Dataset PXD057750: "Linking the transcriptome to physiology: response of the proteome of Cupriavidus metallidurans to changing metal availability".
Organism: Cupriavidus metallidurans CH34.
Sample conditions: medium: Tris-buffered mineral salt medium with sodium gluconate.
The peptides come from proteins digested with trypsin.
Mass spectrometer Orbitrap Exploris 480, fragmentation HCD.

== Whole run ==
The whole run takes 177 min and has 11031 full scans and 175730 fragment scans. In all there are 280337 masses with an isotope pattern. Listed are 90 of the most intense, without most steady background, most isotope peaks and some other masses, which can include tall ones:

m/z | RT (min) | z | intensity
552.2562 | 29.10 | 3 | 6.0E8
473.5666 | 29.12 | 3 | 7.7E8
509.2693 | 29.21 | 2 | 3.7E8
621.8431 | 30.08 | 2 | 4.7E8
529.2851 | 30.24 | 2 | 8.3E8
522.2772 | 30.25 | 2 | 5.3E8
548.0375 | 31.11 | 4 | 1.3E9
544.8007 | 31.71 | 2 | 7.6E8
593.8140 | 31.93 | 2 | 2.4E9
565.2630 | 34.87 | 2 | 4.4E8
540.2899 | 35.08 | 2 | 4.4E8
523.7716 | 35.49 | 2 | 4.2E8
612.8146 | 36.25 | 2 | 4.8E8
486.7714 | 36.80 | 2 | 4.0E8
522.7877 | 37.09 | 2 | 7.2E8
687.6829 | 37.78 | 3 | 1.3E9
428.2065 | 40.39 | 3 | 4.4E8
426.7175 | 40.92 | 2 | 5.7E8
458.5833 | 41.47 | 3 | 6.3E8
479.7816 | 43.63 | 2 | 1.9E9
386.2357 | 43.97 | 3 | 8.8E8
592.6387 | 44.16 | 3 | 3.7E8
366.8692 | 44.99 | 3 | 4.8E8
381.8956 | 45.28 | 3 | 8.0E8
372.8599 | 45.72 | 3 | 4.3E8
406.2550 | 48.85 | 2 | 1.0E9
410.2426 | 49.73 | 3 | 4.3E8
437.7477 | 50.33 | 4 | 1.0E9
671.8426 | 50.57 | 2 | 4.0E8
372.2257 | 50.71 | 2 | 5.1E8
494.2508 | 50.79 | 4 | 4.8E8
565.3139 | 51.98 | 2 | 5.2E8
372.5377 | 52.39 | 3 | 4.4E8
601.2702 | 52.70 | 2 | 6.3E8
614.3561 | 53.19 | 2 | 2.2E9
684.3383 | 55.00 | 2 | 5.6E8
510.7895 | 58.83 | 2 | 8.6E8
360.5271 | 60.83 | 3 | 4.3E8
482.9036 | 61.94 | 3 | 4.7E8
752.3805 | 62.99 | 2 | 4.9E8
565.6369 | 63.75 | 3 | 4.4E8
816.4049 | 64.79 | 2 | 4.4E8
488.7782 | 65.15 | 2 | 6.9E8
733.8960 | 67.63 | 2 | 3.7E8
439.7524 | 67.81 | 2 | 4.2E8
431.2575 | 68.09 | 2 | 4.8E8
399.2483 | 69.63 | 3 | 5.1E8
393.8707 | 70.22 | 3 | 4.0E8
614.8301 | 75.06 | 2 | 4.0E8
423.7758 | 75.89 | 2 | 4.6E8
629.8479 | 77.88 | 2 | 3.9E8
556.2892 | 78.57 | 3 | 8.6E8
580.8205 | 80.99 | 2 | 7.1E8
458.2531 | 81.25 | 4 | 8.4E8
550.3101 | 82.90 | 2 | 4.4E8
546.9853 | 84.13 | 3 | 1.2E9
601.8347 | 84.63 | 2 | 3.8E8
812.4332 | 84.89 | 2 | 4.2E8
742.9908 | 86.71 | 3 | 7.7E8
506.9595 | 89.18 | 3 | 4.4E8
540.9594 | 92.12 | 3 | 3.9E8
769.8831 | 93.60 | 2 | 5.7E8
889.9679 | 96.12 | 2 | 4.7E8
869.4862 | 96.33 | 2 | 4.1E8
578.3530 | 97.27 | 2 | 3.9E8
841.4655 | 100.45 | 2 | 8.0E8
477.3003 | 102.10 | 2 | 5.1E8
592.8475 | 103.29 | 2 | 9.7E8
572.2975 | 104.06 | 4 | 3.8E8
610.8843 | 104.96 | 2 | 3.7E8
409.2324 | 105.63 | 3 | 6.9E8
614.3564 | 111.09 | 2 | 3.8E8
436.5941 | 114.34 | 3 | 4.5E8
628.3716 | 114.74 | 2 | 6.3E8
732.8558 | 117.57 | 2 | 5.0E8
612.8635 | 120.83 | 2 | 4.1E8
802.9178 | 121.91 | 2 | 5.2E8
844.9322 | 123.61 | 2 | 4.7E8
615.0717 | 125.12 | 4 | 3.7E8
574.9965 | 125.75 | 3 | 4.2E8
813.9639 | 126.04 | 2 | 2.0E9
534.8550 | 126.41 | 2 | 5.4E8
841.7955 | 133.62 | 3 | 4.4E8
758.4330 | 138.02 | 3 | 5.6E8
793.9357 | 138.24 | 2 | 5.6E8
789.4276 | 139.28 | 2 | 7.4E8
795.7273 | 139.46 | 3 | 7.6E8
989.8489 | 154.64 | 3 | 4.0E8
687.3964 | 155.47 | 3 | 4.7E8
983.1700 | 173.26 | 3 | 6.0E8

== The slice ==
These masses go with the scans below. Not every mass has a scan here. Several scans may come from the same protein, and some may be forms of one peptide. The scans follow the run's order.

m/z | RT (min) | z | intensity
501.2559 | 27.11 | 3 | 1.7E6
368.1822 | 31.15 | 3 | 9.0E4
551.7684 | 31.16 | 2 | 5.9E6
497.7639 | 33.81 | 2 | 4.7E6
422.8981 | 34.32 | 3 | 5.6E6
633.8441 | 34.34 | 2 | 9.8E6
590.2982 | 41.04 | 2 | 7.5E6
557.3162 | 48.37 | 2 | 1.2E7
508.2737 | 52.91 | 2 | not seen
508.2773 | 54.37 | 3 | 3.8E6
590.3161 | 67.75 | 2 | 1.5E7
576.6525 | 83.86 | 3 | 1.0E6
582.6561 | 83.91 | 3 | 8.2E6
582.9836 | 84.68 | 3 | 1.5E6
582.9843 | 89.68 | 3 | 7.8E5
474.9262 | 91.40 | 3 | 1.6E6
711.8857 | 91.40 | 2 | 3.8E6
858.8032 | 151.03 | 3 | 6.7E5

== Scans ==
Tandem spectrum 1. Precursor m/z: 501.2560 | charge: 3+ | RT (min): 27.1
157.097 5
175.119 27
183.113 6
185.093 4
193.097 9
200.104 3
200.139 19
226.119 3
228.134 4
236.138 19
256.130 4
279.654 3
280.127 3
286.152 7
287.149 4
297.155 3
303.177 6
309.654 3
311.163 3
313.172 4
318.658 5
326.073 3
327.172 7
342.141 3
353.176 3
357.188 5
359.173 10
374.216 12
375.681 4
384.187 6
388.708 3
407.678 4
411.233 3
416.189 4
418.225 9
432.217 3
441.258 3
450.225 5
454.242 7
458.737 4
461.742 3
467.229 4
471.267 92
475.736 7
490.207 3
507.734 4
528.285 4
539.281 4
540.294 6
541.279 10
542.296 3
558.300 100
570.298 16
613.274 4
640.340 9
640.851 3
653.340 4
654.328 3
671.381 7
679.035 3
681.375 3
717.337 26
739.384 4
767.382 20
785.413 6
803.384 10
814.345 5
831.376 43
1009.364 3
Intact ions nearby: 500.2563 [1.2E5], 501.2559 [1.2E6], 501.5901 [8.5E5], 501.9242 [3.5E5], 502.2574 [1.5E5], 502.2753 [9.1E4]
Interpreted peaks:
ion	m/z
y1	175.119
y2	303.177
y3	374.216
y4	471.267
y4²⁺	236.138
y5	558.300
y5²⁺	279.654
y6	671.381
b2	228.134
b4	441.258
b5	570.298
b6	717.337
b6²⁺	359.173
b7	831.376
b7²⁺	416.189
y2-NH3	286.152
y3-NH3	357.188
y4-NH3	454.242
y5-H2O	540.294
y5-NH3	541.279
b6-CH4SO	653.340
b7-CH4SO	767.382
b7-NH3	814.345
b7-NH3²⁺	407.678
b9-NH3²⁺	507.734
a2	200.139
a7	803.384
internal SP-CO	157.097
internal SP	185.093
internal AQ	200.104
internal SPA	256.130
internal PAQ	297.155
internal SPAQ	384.187
internal RGEM[Oxidation]	490.207
Putative peptide: NLRGEM[Oxidation]NISPAQR (firm, 99%)
Protein: Valine--tRNA ligase (valS, Q1LK19)

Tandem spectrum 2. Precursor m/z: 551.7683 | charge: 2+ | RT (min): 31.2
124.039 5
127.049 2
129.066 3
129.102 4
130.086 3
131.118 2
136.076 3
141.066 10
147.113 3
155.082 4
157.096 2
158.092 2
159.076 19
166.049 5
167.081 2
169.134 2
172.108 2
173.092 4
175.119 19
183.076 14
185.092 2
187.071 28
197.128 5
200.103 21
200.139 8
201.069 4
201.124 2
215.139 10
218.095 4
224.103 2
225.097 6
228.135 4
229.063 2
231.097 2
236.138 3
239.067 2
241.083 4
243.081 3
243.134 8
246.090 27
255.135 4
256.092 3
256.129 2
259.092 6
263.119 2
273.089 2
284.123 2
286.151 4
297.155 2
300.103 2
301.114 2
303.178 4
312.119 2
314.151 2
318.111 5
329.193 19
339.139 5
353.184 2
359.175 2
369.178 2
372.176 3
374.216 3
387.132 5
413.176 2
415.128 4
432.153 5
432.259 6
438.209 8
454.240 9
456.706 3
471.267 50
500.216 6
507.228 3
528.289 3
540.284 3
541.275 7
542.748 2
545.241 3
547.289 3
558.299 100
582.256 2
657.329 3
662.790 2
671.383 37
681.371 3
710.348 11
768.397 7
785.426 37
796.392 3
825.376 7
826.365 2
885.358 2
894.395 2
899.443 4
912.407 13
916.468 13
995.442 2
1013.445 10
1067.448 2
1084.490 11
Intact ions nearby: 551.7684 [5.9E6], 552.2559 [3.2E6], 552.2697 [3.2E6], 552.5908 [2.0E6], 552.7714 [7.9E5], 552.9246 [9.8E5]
Compared with scan 1, this peptide measures about 399.22 Da lighter. Recurring here: that scan's y1, y2, y3, y4, y5 and y6. Moved by the same mass: scan 1's b6 to 318.111 (b3 here), b7 to 432.153 (b4 here).
Interpreted peaks:
ion	m/z
y1	175.119
y2	303.178
y3	374.216
y4	471.267
y5	558.299
y6	671.383
y7	785.426
y8	916.468
b2	187.071
b3	318.111
b4	432.153
b5	545.241
y1-NH3	158.092
y2-NH3	286.151
y4-NH3	454.240
y5-H2O	540.284
y5-NH3	541.275
y7-NH3	768.397
y8-NH3	899.443
b3-H2O	300.103
b4-NH3	415.128
a2	159.076
internal SP-CO	157.096
internal SP-H2O	167.081
internal AQ-CO	172.108
internal SP	185.092
internal AQ	200.103
internal NI-CO	200.139
internal IS	201.124
internal MN-CO	218.095
internal NI	228.135
internal MN	246.090
internal SPA	256.129
internal PAQ	297.155
internal MNI	359.175
Putative peptide: GEMNISPAQR (firm, 99%)
Protein: Valine--tRNA ligase (valS, Q1LK19)

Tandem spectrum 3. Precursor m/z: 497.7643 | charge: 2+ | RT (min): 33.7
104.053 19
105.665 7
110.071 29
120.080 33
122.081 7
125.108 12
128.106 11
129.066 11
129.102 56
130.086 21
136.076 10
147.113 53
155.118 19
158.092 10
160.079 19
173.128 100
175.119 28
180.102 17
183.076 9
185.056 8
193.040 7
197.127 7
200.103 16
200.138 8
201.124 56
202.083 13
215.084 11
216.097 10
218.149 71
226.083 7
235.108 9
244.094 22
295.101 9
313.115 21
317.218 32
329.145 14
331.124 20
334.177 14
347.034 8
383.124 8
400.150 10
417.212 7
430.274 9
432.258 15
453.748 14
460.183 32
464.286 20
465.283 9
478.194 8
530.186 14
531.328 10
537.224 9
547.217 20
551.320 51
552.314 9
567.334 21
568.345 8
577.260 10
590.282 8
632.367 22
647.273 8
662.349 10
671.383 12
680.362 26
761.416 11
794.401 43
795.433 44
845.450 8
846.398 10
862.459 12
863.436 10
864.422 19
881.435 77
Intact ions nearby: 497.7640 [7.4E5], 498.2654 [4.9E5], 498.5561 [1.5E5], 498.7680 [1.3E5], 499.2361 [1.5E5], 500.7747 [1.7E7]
Interpreted peaks:
ion	m/z
y1	147.113
y2	218.149
y3	317.218
y4	464.286
y5	551.320
y6	680.362
y7	794.401
y8	881.435
b2	201.124
y1-H2O	129.102
y1-NH3	130.086
y2-H2O	200.138
y6-H2O	662.349
a2	173.128
internal SN	202.083
internal NE-CO	216.097
internal NE-H2O	226.083
internal SF	235.108
internal NE	244.094
internal SNE-H2O	313.115
internal SNE	331.124
internal SFV	334.177
internal NESF	478.194
imm. F	120.080
Putative peptide: LSNESFVAK (firm, 99%)
Protein: Valine--tRNA ligase (valS, Q1LK19)

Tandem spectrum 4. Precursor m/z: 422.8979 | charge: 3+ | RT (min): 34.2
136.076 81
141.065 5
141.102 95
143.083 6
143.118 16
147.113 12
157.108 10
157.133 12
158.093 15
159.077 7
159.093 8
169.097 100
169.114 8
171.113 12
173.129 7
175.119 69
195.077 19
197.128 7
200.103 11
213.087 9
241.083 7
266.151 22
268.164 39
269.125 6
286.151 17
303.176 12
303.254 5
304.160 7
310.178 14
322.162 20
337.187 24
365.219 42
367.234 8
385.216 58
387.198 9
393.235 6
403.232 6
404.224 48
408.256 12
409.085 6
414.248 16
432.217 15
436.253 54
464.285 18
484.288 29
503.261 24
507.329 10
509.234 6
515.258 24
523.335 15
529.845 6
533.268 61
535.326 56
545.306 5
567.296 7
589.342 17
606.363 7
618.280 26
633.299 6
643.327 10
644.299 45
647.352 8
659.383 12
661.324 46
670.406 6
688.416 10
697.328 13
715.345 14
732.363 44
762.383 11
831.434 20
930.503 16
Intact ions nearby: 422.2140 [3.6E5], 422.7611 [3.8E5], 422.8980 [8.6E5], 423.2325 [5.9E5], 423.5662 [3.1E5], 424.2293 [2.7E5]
Interpreted peaks:
ion	m/z
y1	175.119
y2	303.176
y3	404.224
y4	533.268
y5	661.324
y6	732.363
y7	831.434
y8	930.503
b2	169.097
b3	266.151
b4	337.187
b5	436.253
b6	535.326
b7	606.363
y1-H2O	157.108
y1-NH3	158.093
y2-NH3	286.151
y3-NH3	387.198
y4-H2O	515.258
y5-H2O	643.327
y5-NH3	644.299
y5-H2O²⁺	322.162
y6-NH3	715.345
a2	141.102
a6	507.329
internal AV-CO	143.118
internal AV	171.113
internal AQ	200.103
internal PAV	268.164
internal PPAV	365.219
internal PAVV	367.234
internal PPAVV	464.285
Putative peptide: APPAVVAQETQR (firm, 99%)
Protein: Valine--tRNA ligase (valS, Q1LK19)

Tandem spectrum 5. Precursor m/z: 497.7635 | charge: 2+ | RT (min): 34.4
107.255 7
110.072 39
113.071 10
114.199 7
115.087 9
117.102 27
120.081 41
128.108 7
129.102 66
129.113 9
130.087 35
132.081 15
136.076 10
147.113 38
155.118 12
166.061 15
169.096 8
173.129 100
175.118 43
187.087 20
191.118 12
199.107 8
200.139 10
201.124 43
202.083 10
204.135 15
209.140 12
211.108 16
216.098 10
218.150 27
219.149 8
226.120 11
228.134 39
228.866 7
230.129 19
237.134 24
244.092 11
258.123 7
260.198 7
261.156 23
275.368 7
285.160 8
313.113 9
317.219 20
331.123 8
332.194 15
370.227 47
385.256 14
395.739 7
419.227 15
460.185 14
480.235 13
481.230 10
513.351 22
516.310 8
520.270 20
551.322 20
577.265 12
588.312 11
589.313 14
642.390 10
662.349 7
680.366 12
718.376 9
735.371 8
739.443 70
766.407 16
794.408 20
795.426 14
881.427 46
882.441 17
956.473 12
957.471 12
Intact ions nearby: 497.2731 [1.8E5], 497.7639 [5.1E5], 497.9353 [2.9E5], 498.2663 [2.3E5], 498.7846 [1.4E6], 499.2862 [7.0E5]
Same precursor as scan 3. Shared peaks include scan 3's b2, y1, y2, y3, y5, y6, y7 and y8.
Interpreted peaks:
ion	m/z
y1	147.113
y2	218.150
y3	317.219
y5	551.322
y6	680.366
y7	794.408
y8	881.427
b2	201.124
y1-H2O	129.102
y1-NH3	130.087
y2-H2O	200.139
y6-H2O	662.349
a2	173.129
internal SNE-H2O	313.113
internal SNE	331.123
imm. F	120.081
Putative peptide: LSNESFVAK (firm, 99%)
Protein: Valine--tRNA ligase (valS, Q1LK19)

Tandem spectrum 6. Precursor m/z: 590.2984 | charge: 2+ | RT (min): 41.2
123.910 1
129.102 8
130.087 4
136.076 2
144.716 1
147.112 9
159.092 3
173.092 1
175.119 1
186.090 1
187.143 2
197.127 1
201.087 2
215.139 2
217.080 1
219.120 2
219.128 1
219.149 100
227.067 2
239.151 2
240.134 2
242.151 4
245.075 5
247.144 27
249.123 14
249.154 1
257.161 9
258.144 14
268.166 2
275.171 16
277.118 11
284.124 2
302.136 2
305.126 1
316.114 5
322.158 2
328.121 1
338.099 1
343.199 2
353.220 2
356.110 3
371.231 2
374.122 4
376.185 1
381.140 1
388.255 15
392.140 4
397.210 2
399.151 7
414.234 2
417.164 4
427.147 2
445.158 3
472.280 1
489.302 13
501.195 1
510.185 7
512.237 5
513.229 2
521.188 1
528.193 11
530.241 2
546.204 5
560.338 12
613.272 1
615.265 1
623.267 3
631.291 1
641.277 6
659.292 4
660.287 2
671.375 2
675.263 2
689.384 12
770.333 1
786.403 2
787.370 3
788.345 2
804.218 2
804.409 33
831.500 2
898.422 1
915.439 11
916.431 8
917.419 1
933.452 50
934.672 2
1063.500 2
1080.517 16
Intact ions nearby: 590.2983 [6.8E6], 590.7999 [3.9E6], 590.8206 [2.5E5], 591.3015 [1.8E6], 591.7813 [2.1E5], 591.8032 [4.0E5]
Interpreted peaks:
ion	m/z
y1	147.112
y2	275.171
y3	388.255
y4	489.302
y5	560.338
y6	689.384
y7	804.409
y8	933.452
y9	1080.517
b2	247.144
b3	376.185
y1-H2O	129.102
y1-NH3	130.087
y2-H2O	257.161
y2-NH3	258.144
y3-NH3	371.231
y4-NH3	472.280
y6-H2O	671.375
y7-H2O	786.403
y8-H2O	915.439
y8-NH3	916.431
y9-NH3	1063.500
a2	219.149
internal AT	173.092
internal TL-CO	187.143
internal TL-H2O	197.127
internal EA	201.087
internal TL	215.139
internal ED-CO	217.080
internal ED-H2O	227.067
internal LQ	242.151
internal ED	245.075
internal FE-CO	249.123
internal FE	277.118
internal EAT-H2O	284.124
internal EAT	302.136
internal DEA	316.114
internal TLQ	343.199
internal EDE-H2O	356.110
internal EDE	374.122
internal ATLQ	414.234
internal DEAT	417.164
internal EDEA	445.158
internal FEDE	521.188
Putative peptide: VFEDEATLQK (firm, 99%)
Protein: Valine--tRNA ligase (valS, Q1LK19)

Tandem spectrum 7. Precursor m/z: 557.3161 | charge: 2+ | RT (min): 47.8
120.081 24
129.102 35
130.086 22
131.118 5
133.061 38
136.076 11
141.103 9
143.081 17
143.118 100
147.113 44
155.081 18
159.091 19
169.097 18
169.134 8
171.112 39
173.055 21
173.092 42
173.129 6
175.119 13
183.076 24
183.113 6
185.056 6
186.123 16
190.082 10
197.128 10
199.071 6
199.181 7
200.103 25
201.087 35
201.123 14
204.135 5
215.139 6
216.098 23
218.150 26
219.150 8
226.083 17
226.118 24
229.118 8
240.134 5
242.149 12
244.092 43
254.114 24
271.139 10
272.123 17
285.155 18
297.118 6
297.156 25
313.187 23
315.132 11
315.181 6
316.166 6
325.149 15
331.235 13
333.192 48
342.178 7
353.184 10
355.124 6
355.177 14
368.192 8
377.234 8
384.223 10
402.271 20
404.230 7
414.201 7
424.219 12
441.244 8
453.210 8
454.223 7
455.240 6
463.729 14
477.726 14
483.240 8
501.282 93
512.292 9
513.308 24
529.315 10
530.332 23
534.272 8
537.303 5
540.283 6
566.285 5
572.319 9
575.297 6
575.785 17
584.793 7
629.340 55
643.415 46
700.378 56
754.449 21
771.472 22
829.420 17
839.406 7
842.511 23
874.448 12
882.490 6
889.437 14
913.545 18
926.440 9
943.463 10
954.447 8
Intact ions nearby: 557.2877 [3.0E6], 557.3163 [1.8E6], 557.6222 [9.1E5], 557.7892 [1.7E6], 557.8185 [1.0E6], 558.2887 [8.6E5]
Interpreted peaks:
ion	m/z
y1	147.113
y2	218.150
y3	331.235
y4	402.271
y5	530.332
y6	643.415
y7	771.472
y8	842.511
y9	913.545
b2	201.087
b3	272.123
y1-H2O	129.102
y1-NH3	130.086
y2-NH3	201.123
y5-NH3	513.308
y7-NH3	754.449
b2-H2O	183.076
b3-H2O	254.114
b4-H2O	325.149
b5-H2O	453.210
a2	173.092
internal AAQ	271.139
internal AQI	313.187
internal AAAQ	342.178
internal AAQI	384.223
internal AQIQ	441.244
Putative peptide: EAAAQIQALAK (firm, 99%)
Protein: Valine--tRNA ligase (valS, Q1LK19)
Apparently also in the isolation window: GLNEAGAPAWK (2+, m/z 557.29): b2 171.112, b3 285.155, y2 333.192, y3 404.230, b4 414.201, y4 501.282, y5 572.319, y6 629.340, y7 700.378, y8 829.420, y9 943.463

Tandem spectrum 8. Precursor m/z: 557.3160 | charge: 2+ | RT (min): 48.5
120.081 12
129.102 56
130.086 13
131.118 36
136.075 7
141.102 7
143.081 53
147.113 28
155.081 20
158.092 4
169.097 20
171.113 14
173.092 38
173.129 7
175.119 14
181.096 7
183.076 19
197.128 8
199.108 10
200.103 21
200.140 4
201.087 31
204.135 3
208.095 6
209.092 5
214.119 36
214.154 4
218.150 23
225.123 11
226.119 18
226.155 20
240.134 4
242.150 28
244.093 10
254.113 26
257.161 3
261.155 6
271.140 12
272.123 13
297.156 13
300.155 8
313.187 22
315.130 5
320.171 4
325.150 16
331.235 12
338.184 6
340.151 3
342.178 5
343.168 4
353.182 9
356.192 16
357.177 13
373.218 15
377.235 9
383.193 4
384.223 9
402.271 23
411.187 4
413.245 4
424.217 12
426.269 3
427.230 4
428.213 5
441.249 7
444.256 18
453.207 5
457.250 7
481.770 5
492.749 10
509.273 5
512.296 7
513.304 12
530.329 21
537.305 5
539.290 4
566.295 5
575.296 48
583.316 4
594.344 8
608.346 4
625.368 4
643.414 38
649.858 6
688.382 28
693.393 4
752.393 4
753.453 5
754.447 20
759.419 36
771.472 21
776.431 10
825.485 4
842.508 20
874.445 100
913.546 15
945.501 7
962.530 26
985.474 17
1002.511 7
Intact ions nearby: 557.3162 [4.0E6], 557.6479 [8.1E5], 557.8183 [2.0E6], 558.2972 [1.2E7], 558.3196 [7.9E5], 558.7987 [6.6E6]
The same precursor as scan 7. The peaks in common include that scan's y2, y3, y4, y5, y6, y7, y8 and y9.
Interpreted peaks:
ion	m/z
y1	147.113
y2	218.150
y3	331.235
y4	402.271
y5	530.329
y6	643.414
y7	771.472
y8	842.508
y9	913.546
b2	201.087
b3	272.123
y1-H2O	129.102
y1-NH3	130.086
y2-H2O	200.140
y5-NH3	513.304
y7-NH3	754.447
y8-NH3	825.485
y8-NH3²⁺	413.245
b2-H2O	183.076
b3-H2O	254.113
b4-H2O	325.150
b5-H2O	453.207
b6-H2O	566.295
a2	173.092
internal AAA	214.119
internal AAQ	271.140
internal AQI	313.187
internal AAAQ	342.178
internal AAQI	384.223
internal IQAL	426.269
internal AQIQ	441.249
Putative peptide: EAAAQIQALAK (firm, 99%)
Protein: Valine--tRNA ligase (valS, Q1LK19)
Apparently also in the isolation window: LQDAIMAPTR (2+, m/z 558.30): y1 175.119, b2 242.150, b3 357.177, y3 373.218, b4 428.213, y4 444.256, y5 575.296, y6 688.382, y7 759.419, y8 874.445

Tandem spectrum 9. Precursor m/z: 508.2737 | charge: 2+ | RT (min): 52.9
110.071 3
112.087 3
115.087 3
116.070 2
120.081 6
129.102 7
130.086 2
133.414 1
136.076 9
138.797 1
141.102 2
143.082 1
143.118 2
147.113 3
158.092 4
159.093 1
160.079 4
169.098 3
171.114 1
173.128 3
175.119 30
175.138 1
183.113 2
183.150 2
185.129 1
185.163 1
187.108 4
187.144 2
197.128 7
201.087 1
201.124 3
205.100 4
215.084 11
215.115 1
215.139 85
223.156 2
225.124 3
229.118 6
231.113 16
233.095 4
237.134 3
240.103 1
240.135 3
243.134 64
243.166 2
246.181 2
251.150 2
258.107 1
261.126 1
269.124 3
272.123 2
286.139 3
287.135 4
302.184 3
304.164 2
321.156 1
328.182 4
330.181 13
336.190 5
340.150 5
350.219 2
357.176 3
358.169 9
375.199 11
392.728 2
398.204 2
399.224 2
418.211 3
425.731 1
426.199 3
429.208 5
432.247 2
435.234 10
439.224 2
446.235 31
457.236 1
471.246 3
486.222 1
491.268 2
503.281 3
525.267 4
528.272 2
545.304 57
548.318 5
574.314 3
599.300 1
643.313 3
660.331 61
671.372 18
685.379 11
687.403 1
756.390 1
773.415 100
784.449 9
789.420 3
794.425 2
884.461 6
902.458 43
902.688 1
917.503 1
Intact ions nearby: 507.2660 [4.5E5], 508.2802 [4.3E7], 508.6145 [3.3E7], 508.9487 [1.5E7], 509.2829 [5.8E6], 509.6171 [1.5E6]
Interpreted peaks:
ion	m/z
y1	175.119
y2	304.164
y3	375.199
y4	446.235
y5	545.304
y6	660.331
y7	773.415
y8	902.458
b2	243.134
b4	471.246
y1-NH3	158.092
y2-NH3	287.135
y3-NH3	358.169
y4-NH3	429.208
y7-NH3	756.390
b2-H2O	225.124
a2	215.139
internal AA-CO	115.087
internal AA	143.082
internal VA-CO	143.118
internal VA	171.114
internal AE	201.087
internal ID-CO	201.124
internal ID	229.118
internal AAE	272.123
internal DVA	286.139
internal DVAA	357.176
internal IDVA	399.224
imm. R-NH3	112.087
Putative peptide: IEIDVAAER (firm, 99%)
Protein: Valine--tRNA ligase (valS, Q1LK19)

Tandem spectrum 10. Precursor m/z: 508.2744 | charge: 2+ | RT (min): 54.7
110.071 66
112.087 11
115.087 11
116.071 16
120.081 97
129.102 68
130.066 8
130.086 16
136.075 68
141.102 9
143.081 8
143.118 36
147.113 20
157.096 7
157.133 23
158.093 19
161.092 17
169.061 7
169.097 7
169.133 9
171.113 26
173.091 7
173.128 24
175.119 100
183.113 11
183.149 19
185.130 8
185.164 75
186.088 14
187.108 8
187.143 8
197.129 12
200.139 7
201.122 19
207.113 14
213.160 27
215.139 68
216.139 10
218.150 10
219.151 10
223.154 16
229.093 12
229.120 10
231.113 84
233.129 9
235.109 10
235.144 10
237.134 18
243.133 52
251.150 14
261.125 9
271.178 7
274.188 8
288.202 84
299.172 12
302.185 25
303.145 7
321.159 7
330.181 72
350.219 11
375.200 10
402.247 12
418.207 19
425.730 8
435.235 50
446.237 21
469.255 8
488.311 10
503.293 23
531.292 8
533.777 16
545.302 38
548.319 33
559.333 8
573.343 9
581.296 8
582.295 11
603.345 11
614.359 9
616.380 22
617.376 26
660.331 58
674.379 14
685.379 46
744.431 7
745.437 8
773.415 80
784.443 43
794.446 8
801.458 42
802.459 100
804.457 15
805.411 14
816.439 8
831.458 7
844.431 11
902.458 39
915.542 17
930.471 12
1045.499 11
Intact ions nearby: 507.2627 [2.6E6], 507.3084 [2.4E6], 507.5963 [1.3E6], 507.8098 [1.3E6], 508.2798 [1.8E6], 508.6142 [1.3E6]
Same precursor as scan 9, but 2 min later. Shared peaks include that scan's b2, y1, y3, y4, y5, y6, y7 and y8.
Interpreted peaks:
ion	m/z
y1	175.119
y3	375.200
y4	446.237
y5	545.302
y6	660.331
y7	773.415
y8	902.458
b2	243.133
y1-NH3	158.093
a2	215.139
imm. R-NH3	112.087
Putative peptide: IEIDVAAER (firm, 99%)
Protein: Valine--tRNA ligase (valS, Q1LK19)
Apparently also in the isolation window: VLGQLTGAVR (2+, m/z 507.31): b2 213.160, y2 274.188, y4 402.247, y5 503.293, y6 616.380, y7 744.431, y8 801.458

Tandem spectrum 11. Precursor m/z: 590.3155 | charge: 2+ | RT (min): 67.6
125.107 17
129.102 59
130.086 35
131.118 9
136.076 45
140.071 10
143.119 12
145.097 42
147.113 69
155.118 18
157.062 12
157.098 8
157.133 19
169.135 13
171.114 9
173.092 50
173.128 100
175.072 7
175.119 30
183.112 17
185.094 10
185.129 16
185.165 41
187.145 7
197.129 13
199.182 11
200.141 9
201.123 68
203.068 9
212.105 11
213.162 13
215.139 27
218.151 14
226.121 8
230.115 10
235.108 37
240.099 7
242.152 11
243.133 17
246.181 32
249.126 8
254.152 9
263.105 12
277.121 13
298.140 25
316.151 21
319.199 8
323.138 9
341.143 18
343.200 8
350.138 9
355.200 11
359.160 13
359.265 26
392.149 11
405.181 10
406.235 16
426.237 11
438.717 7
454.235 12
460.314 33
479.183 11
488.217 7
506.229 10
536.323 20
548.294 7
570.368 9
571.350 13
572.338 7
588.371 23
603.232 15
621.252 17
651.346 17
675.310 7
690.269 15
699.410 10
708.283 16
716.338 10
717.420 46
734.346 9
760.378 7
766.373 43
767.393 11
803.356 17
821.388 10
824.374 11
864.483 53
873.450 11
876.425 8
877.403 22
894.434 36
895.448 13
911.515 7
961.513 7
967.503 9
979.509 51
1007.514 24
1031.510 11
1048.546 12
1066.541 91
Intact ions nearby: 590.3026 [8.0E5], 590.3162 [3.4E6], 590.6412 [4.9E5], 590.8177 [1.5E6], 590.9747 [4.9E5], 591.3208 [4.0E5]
Interpreted peaks:
ion	m/z
y1	147.113
y2	246.181
y3	359.265
y4	460.314
y5	588.371
y6	717.420
y7	864.483
y8	979.509
y9	1066.541
b2	201.123
b3	316.151
y1-H2O	129.102
y1-NH3	130.086
y5-NH3	571.350
y6-H2O	699.410
b2-H2O	183.112
b3-H2O	298.140
b7-H2O	803.356
a2	173.128
internal QTL	343.200
Putative peptide: LSDFEQTLVK (firm, 99%)
Protein: Valine--tRNA ligase (valS, Q1LK19)

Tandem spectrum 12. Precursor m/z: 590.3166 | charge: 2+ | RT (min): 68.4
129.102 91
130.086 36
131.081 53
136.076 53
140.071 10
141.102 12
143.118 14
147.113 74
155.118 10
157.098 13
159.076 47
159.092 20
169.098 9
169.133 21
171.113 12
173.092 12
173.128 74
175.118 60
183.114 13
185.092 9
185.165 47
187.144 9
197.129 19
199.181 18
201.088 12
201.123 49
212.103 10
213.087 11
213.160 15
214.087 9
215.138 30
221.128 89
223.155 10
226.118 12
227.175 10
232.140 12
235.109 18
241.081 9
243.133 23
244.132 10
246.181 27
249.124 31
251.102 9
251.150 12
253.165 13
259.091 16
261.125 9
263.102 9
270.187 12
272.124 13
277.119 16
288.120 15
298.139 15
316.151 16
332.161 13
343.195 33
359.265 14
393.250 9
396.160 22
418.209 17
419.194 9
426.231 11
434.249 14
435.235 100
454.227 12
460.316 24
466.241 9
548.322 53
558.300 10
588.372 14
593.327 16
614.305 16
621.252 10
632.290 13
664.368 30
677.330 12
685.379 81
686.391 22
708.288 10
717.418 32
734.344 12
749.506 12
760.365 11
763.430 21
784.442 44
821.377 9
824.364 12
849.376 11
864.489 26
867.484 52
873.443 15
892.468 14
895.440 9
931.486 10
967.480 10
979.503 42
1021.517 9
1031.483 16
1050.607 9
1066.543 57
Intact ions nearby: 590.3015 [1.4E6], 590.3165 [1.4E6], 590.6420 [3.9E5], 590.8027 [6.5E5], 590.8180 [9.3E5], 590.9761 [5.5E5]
Same precursor as scan 11. The peaks in common include that scan's y2, y3, y4, y5, y6, y7, y8 and y9.
Interpreted peaks:
ion	m/z
y1	147.113
y2	246.181
y3	359.265
y4	460.316
y5	588.372
y6	717.418
y7	864.489
y8	979.503
y9	1066.543
b2	201.123
b3	316.151
b7	821.377
y1-H2O	129.102
y1-NH3	130.086
b2-H2O	183.114
b3-H2O	298.139
a2	173.128
Putative peptide: LSDFEQTLVK (firm, 99%)
Protein: Valine--tRNA ligase (valS, Q1LK19)

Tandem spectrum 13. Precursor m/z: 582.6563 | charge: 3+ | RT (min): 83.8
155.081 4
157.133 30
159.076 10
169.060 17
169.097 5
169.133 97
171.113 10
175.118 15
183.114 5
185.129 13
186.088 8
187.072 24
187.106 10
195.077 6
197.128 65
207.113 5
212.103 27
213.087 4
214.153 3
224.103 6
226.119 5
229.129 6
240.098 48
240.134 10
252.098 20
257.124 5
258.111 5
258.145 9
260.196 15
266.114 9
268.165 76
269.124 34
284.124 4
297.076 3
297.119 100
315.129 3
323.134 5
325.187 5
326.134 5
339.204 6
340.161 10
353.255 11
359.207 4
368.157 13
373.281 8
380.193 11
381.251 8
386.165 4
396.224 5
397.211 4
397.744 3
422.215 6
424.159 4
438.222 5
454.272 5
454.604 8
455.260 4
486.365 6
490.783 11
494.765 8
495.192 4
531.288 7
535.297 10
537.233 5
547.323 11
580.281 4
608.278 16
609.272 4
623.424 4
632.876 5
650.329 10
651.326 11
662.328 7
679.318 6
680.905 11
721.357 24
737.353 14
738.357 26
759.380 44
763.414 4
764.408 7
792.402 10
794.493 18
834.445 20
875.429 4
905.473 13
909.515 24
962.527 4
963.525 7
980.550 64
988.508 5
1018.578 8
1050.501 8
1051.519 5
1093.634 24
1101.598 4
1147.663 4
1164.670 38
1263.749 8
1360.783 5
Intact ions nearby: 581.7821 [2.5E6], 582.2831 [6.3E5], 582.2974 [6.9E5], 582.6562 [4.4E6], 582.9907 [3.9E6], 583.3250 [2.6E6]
Interpreted peaks:
ion	m/z
y2	260.196
y3	373.281
y4	486.365
y5	623.424
y7	794.493
y7²⁺	397.744
y8	909.515
y8²⁺	455.260
y9	980.550
y9²⁺	490.783
y10	1093.634
y10²⁺	547.323
y11	1164.670
y12	1263.749
y13	1360.783
y13²⁺	680.905
b2	187.072
b3	258.111
b4	315.129
b5	386.165
y9-H2O	962.527
y9-NH3	963.525
y11-NH3	1147.663
b2-H2O	169.060
b3-H2O	240.098
b4-H2O	297.119
b5-H2O	368.157
a2	159.076
internal GAG	186.088
internal GAP	226.119
internal GAGA	257.124
internal APV	268.165
internal GAPV	325.187
internal APVA	339.204
internal PVAI	381.251
internal GNHL	422.215
internal DGNH	424.159
Putative peptide: EGAGAPVAIADGNHLLLK (firm, 99%)
Protein: Valine--tRNA ligase (valS, Q1LK19)

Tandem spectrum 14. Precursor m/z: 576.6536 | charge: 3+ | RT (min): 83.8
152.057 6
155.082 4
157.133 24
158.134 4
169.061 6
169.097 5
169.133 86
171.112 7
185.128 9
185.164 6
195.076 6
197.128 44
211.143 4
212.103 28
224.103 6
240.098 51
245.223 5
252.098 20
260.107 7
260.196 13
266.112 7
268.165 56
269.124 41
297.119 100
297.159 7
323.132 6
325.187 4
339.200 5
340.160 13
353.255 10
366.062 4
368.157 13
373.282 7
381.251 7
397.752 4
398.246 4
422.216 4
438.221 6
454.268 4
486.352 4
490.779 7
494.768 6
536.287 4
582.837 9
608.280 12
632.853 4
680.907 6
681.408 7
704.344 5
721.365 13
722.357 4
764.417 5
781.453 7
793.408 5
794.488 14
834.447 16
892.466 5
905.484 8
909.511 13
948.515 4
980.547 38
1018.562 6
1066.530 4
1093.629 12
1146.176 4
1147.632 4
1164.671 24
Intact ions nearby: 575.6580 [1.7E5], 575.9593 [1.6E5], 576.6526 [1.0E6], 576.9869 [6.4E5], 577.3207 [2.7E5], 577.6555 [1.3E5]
Relative to scan 13, the neutral mass is about 18.01 Da lighter. Shared peaks include that scan's y7, y7²⁺, y8, y9, y9²⁺, y10, y11 and y13²⁺. Moved by the same mass: that scan's b2 to 169.061, b3 to 240.098, b4 to 297.119, b5 to 368.157.
Interpreted peaks:
ion	m/z
y2	260.196
y3	373.282
y7	794.488
y7²⁺	397.752
y8	909.511
y9	980.547
y9²⁺	490.779
y10	1093.629
y11	1164.671
y11²⁺	582.837
y13²⁺	680.907
b2	169.061
b3	240.098
b4	297.119
b5	368.157
y11-NH3	1147.632
a3	212.103
a4	269.124
a5	340.160
internal APV	268.165
internal GAPV	325.187
internal APVA	339.200
internal PVAI	381.251
internal GNHL	422.216
y13²⁺ isotope	681.408
Putative peptide: [Glu->pyro-Glu]-EGAGAPVAIADGNHLLLK (fair, 75%)
Protein: Valine--tRNA ligase (valS, Q1LK19), if the peptide is right

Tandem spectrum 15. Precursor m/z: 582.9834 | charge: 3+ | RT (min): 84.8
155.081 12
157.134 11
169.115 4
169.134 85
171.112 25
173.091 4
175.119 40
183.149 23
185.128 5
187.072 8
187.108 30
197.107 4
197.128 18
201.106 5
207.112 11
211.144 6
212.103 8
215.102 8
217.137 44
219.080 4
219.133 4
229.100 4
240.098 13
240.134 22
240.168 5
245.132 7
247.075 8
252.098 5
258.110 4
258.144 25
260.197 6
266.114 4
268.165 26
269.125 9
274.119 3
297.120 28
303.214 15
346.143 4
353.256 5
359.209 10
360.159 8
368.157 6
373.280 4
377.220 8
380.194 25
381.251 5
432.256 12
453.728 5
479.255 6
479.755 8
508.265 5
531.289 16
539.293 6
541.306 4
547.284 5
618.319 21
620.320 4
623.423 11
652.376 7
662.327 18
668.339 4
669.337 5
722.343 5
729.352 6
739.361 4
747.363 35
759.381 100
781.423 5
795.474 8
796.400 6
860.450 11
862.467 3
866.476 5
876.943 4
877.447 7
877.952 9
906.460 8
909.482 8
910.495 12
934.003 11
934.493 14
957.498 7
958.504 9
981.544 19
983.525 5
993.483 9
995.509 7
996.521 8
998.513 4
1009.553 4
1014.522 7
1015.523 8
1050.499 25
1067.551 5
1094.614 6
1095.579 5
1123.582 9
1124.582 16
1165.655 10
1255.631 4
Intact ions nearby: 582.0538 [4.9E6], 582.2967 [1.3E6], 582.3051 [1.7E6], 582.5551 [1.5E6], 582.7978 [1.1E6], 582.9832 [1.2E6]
Against scan 13, the neutral mass is about 0.98 Da heavier. The peaks in common include that scan's b2, b3, y2, y3 and y5. Moved by the same mass: scan 13's y7 to 795.474, y8 to 910.495, y9 to 981.544, y10 to 1094.614, y11 to 1165.655.
Interpreted peaks:
ion	m/z
y2	260.197
y3	373.280
y5	623.423
y7	795.474
y8	910.495
y9	981.544
y10	1094.614
y11	1165.655
b2	187.072
b3	258.110
y10-NH3²⁺	539.293
b3-H2O	240.098
b4-H2O	297.120
b5-H2O	368.157
Putative peptide: EGAGAPVAIADGN[Deamidated]HLLLK (good, 85%)
Protein: Valine--tRNA ligase (valS, Q1LK19)

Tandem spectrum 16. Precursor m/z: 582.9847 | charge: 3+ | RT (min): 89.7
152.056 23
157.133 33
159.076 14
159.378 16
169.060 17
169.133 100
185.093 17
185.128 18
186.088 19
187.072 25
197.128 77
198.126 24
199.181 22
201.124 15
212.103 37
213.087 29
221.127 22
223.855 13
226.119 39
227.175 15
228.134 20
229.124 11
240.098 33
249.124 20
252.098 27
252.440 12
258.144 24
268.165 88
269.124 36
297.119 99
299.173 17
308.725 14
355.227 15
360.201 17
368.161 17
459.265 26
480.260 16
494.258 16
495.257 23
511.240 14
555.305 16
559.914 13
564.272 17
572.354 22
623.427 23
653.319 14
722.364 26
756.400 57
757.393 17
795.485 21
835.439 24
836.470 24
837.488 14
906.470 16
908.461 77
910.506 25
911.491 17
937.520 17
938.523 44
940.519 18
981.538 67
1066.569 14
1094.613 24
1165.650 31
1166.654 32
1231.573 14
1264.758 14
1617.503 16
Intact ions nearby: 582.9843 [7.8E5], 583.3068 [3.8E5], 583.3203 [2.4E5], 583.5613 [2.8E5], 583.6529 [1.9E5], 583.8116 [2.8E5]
The same precursor as scan 15, but 5 min later. Recurring here: scan 15's b2, y5, y7, y8, y9, y10 and y11.
Interpreted peaks:
ion	m/z
y5	623.427
y7	795.485
y8	910.506
y9	981.538
y10	1094.613
y11	1165.650
b2	187.072
b8	653.319
b2-H2O	169.060
b3-H2O	240.098
b4-H2O	297.119
b5-H2O	368.161
b7-H2O	564.272
a2	159.076
internal GAG	186.088
internal GAP	226.119
internal APV	268.165
y11 isotope	1166.654
Putative peptide: EGAGAPVAIADGN[Deamidated]HLLLK (fair, 80%)
Protein: Valine--tRNA ligase (valS, Q1LK19), if the peptide is right

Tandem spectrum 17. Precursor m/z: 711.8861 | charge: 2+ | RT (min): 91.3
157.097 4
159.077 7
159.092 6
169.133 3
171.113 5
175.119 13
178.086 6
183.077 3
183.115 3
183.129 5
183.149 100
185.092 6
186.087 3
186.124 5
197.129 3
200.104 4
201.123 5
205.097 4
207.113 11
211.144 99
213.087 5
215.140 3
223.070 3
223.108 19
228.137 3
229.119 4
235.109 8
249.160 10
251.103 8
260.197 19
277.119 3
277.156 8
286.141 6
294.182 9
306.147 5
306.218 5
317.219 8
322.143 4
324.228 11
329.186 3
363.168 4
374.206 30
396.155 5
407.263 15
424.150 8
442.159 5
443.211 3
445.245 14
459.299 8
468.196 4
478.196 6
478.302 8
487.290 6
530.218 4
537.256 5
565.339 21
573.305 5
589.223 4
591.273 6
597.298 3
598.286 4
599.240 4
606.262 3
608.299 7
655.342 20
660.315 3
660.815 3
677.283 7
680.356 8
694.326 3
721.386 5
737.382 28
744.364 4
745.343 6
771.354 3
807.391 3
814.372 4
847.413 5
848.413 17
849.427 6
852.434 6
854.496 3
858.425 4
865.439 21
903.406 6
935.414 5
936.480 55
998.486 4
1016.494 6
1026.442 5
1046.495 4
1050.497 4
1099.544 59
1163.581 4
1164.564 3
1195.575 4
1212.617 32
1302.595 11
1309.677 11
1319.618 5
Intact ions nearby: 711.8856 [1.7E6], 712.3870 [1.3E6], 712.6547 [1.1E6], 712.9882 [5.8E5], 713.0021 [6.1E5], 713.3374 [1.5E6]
Interpreted peaks:
ion	m/z
y2	260.197
y3	407.263
y4	478.302
y5	565.339
y6	680.356
y7	737.382
y8	865.439
y9	936.480
y10	1099.544
y11	1212.617
y12	1309.677
y12²⁺	655.342
b2	211.144
b3	324.228
b4	487.290
b8	858.425
b10	1016.494
b11	1163.581
y8-NH3	848.413
b3-H2O	306.218
b10-H2O	998.486
a2	183.149
a4	459.299
internal SA	159.077
internal QG	186.087
internal AQ	200.104
internal YA-CO	207.113
internal YA	235.109
internal LY-CO	249.160
internal LY	277.156
internal YAQ	363.168
internal PLY	374.206
internal PLYA	445.245
internal PLYAQ	573.305
Putative peptide: IPLYAQGDSAFLK (firm, 99%)
Protein: Valine--tRNA ligase (valS, Q1LK19)

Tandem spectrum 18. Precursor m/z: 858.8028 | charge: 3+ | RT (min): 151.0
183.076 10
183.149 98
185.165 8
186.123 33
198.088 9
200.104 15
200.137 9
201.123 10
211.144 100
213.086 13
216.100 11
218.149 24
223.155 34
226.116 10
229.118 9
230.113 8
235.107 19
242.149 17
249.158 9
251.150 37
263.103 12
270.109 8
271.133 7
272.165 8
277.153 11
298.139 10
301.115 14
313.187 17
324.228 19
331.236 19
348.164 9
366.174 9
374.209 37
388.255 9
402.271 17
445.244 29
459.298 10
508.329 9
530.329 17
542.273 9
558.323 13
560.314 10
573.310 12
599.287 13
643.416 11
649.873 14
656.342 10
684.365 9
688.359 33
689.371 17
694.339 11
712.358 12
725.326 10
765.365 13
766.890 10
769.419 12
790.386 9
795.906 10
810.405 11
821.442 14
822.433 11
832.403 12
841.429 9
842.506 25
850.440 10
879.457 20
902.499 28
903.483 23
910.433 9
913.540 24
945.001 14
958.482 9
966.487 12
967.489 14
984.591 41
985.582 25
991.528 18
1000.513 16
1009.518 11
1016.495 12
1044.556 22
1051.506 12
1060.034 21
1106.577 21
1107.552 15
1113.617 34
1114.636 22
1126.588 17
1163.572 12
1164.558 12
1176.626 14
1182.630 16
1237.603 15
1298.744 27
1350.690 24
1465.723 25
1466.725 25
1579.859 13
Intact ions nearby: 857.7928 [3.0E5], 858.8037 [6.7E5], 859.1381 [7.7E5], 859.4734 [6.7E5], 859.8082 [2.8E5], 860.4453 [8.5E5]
Compared with scan 17, this peptide measures about 1151.63 Da heavier. Recurring here: scan 17's b2, b3, b10 and b11.
Interpreted peaks:
ion	m/z
y2	218.149
y3	331.236
y4	402.271
y5	530.329
y6	643.416
y8	842.506
y9	913.540
y10	984.591
y11	1113.617
y12	1298.744
y12²⁺	649.873
y18²⁺	945.001
y20²⁺	1044.556
y22²⁺	1182.630
b2	211.144
b3	324.228
b5	558.323
b10	1016.495
b11	1163.572
b14²⁺	795.906
b18²⁺	966.487
y2-H2O	200.137
y2-NH3	201.123
y19-NH3²⁺	1000.513
b15-H2O²⁺	822.433
a2	183.149
internal QGD	301.115
internal AQI	313.187
internal PLY	374.209
internal PLYA	445.244
Putative peptide: IPLYAQGDSAFLK[Carbamidomethyl]EAAAQIQALAK (good, 90%)
Protein: Valine--tRNA ligase (valS, Q1LK19)

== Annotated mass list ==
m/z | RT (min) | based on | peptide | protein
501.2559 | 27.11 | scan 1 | NLRGEM[Oxidation]NISPAQR | valS
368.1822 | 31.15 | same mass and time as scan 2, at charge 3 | GEMNISPAQR | valS
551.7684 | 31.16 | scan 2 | GEMNISPAQR | valS
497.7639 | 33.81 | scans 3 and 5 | LSNESFVAK | valS
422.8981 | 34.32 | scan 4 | APPAVVAQETQR | valS
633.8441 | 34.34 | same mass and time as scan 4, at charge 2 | APPAVVAQETQR | valS
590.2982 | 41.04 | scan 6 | VFEDEATLQK | valS
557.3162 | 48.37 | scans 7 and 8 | EAAAQIQALAK | valS
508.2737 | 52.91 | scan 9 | IEIDVAAER | valS
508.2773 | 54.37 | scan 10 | IEIDVAAER | valS
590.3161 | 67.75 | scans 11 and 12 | LSDFEQTLVK | valS
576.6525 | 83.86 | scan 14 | [Glu->pyro-Glu]-EGAGAPVAIADGNHLLLK (uncertain) | valS, if the peptide is right
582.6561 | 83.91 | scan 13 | EGAGAPVAIADGNHLLLK | valS
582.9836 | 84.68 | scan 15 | EGAGAPVAIADGN[Deamidated]HLLLK | valS
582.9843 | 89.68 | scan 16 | EGAGAPVAIADGN[Deamidated]HLLLK (uncertain) | valS, if the peptide is right
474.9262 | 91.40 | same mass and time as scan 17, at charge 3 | IPLYAQGDSAFLK | valS
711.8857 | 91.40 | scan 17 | IPLYAQGDSAFLK | valS
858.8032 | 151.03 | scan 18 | IPLYAQGDSAFLK[Carbamidomethyl]EAAAQIQALAK | valS

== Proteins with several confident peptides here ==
- Scans 1, 2, 3, 4, 5, 6, 7, 8, 9, 10, 11, 12, 13, 15, 17 and 18: 11 peptides of Valine--tRNA ligase (valS, Q1LK19). These scans cover residues 816-852, 858-894 and 915-945 of its 955 residues. Scans 14 and 16 may belong here too.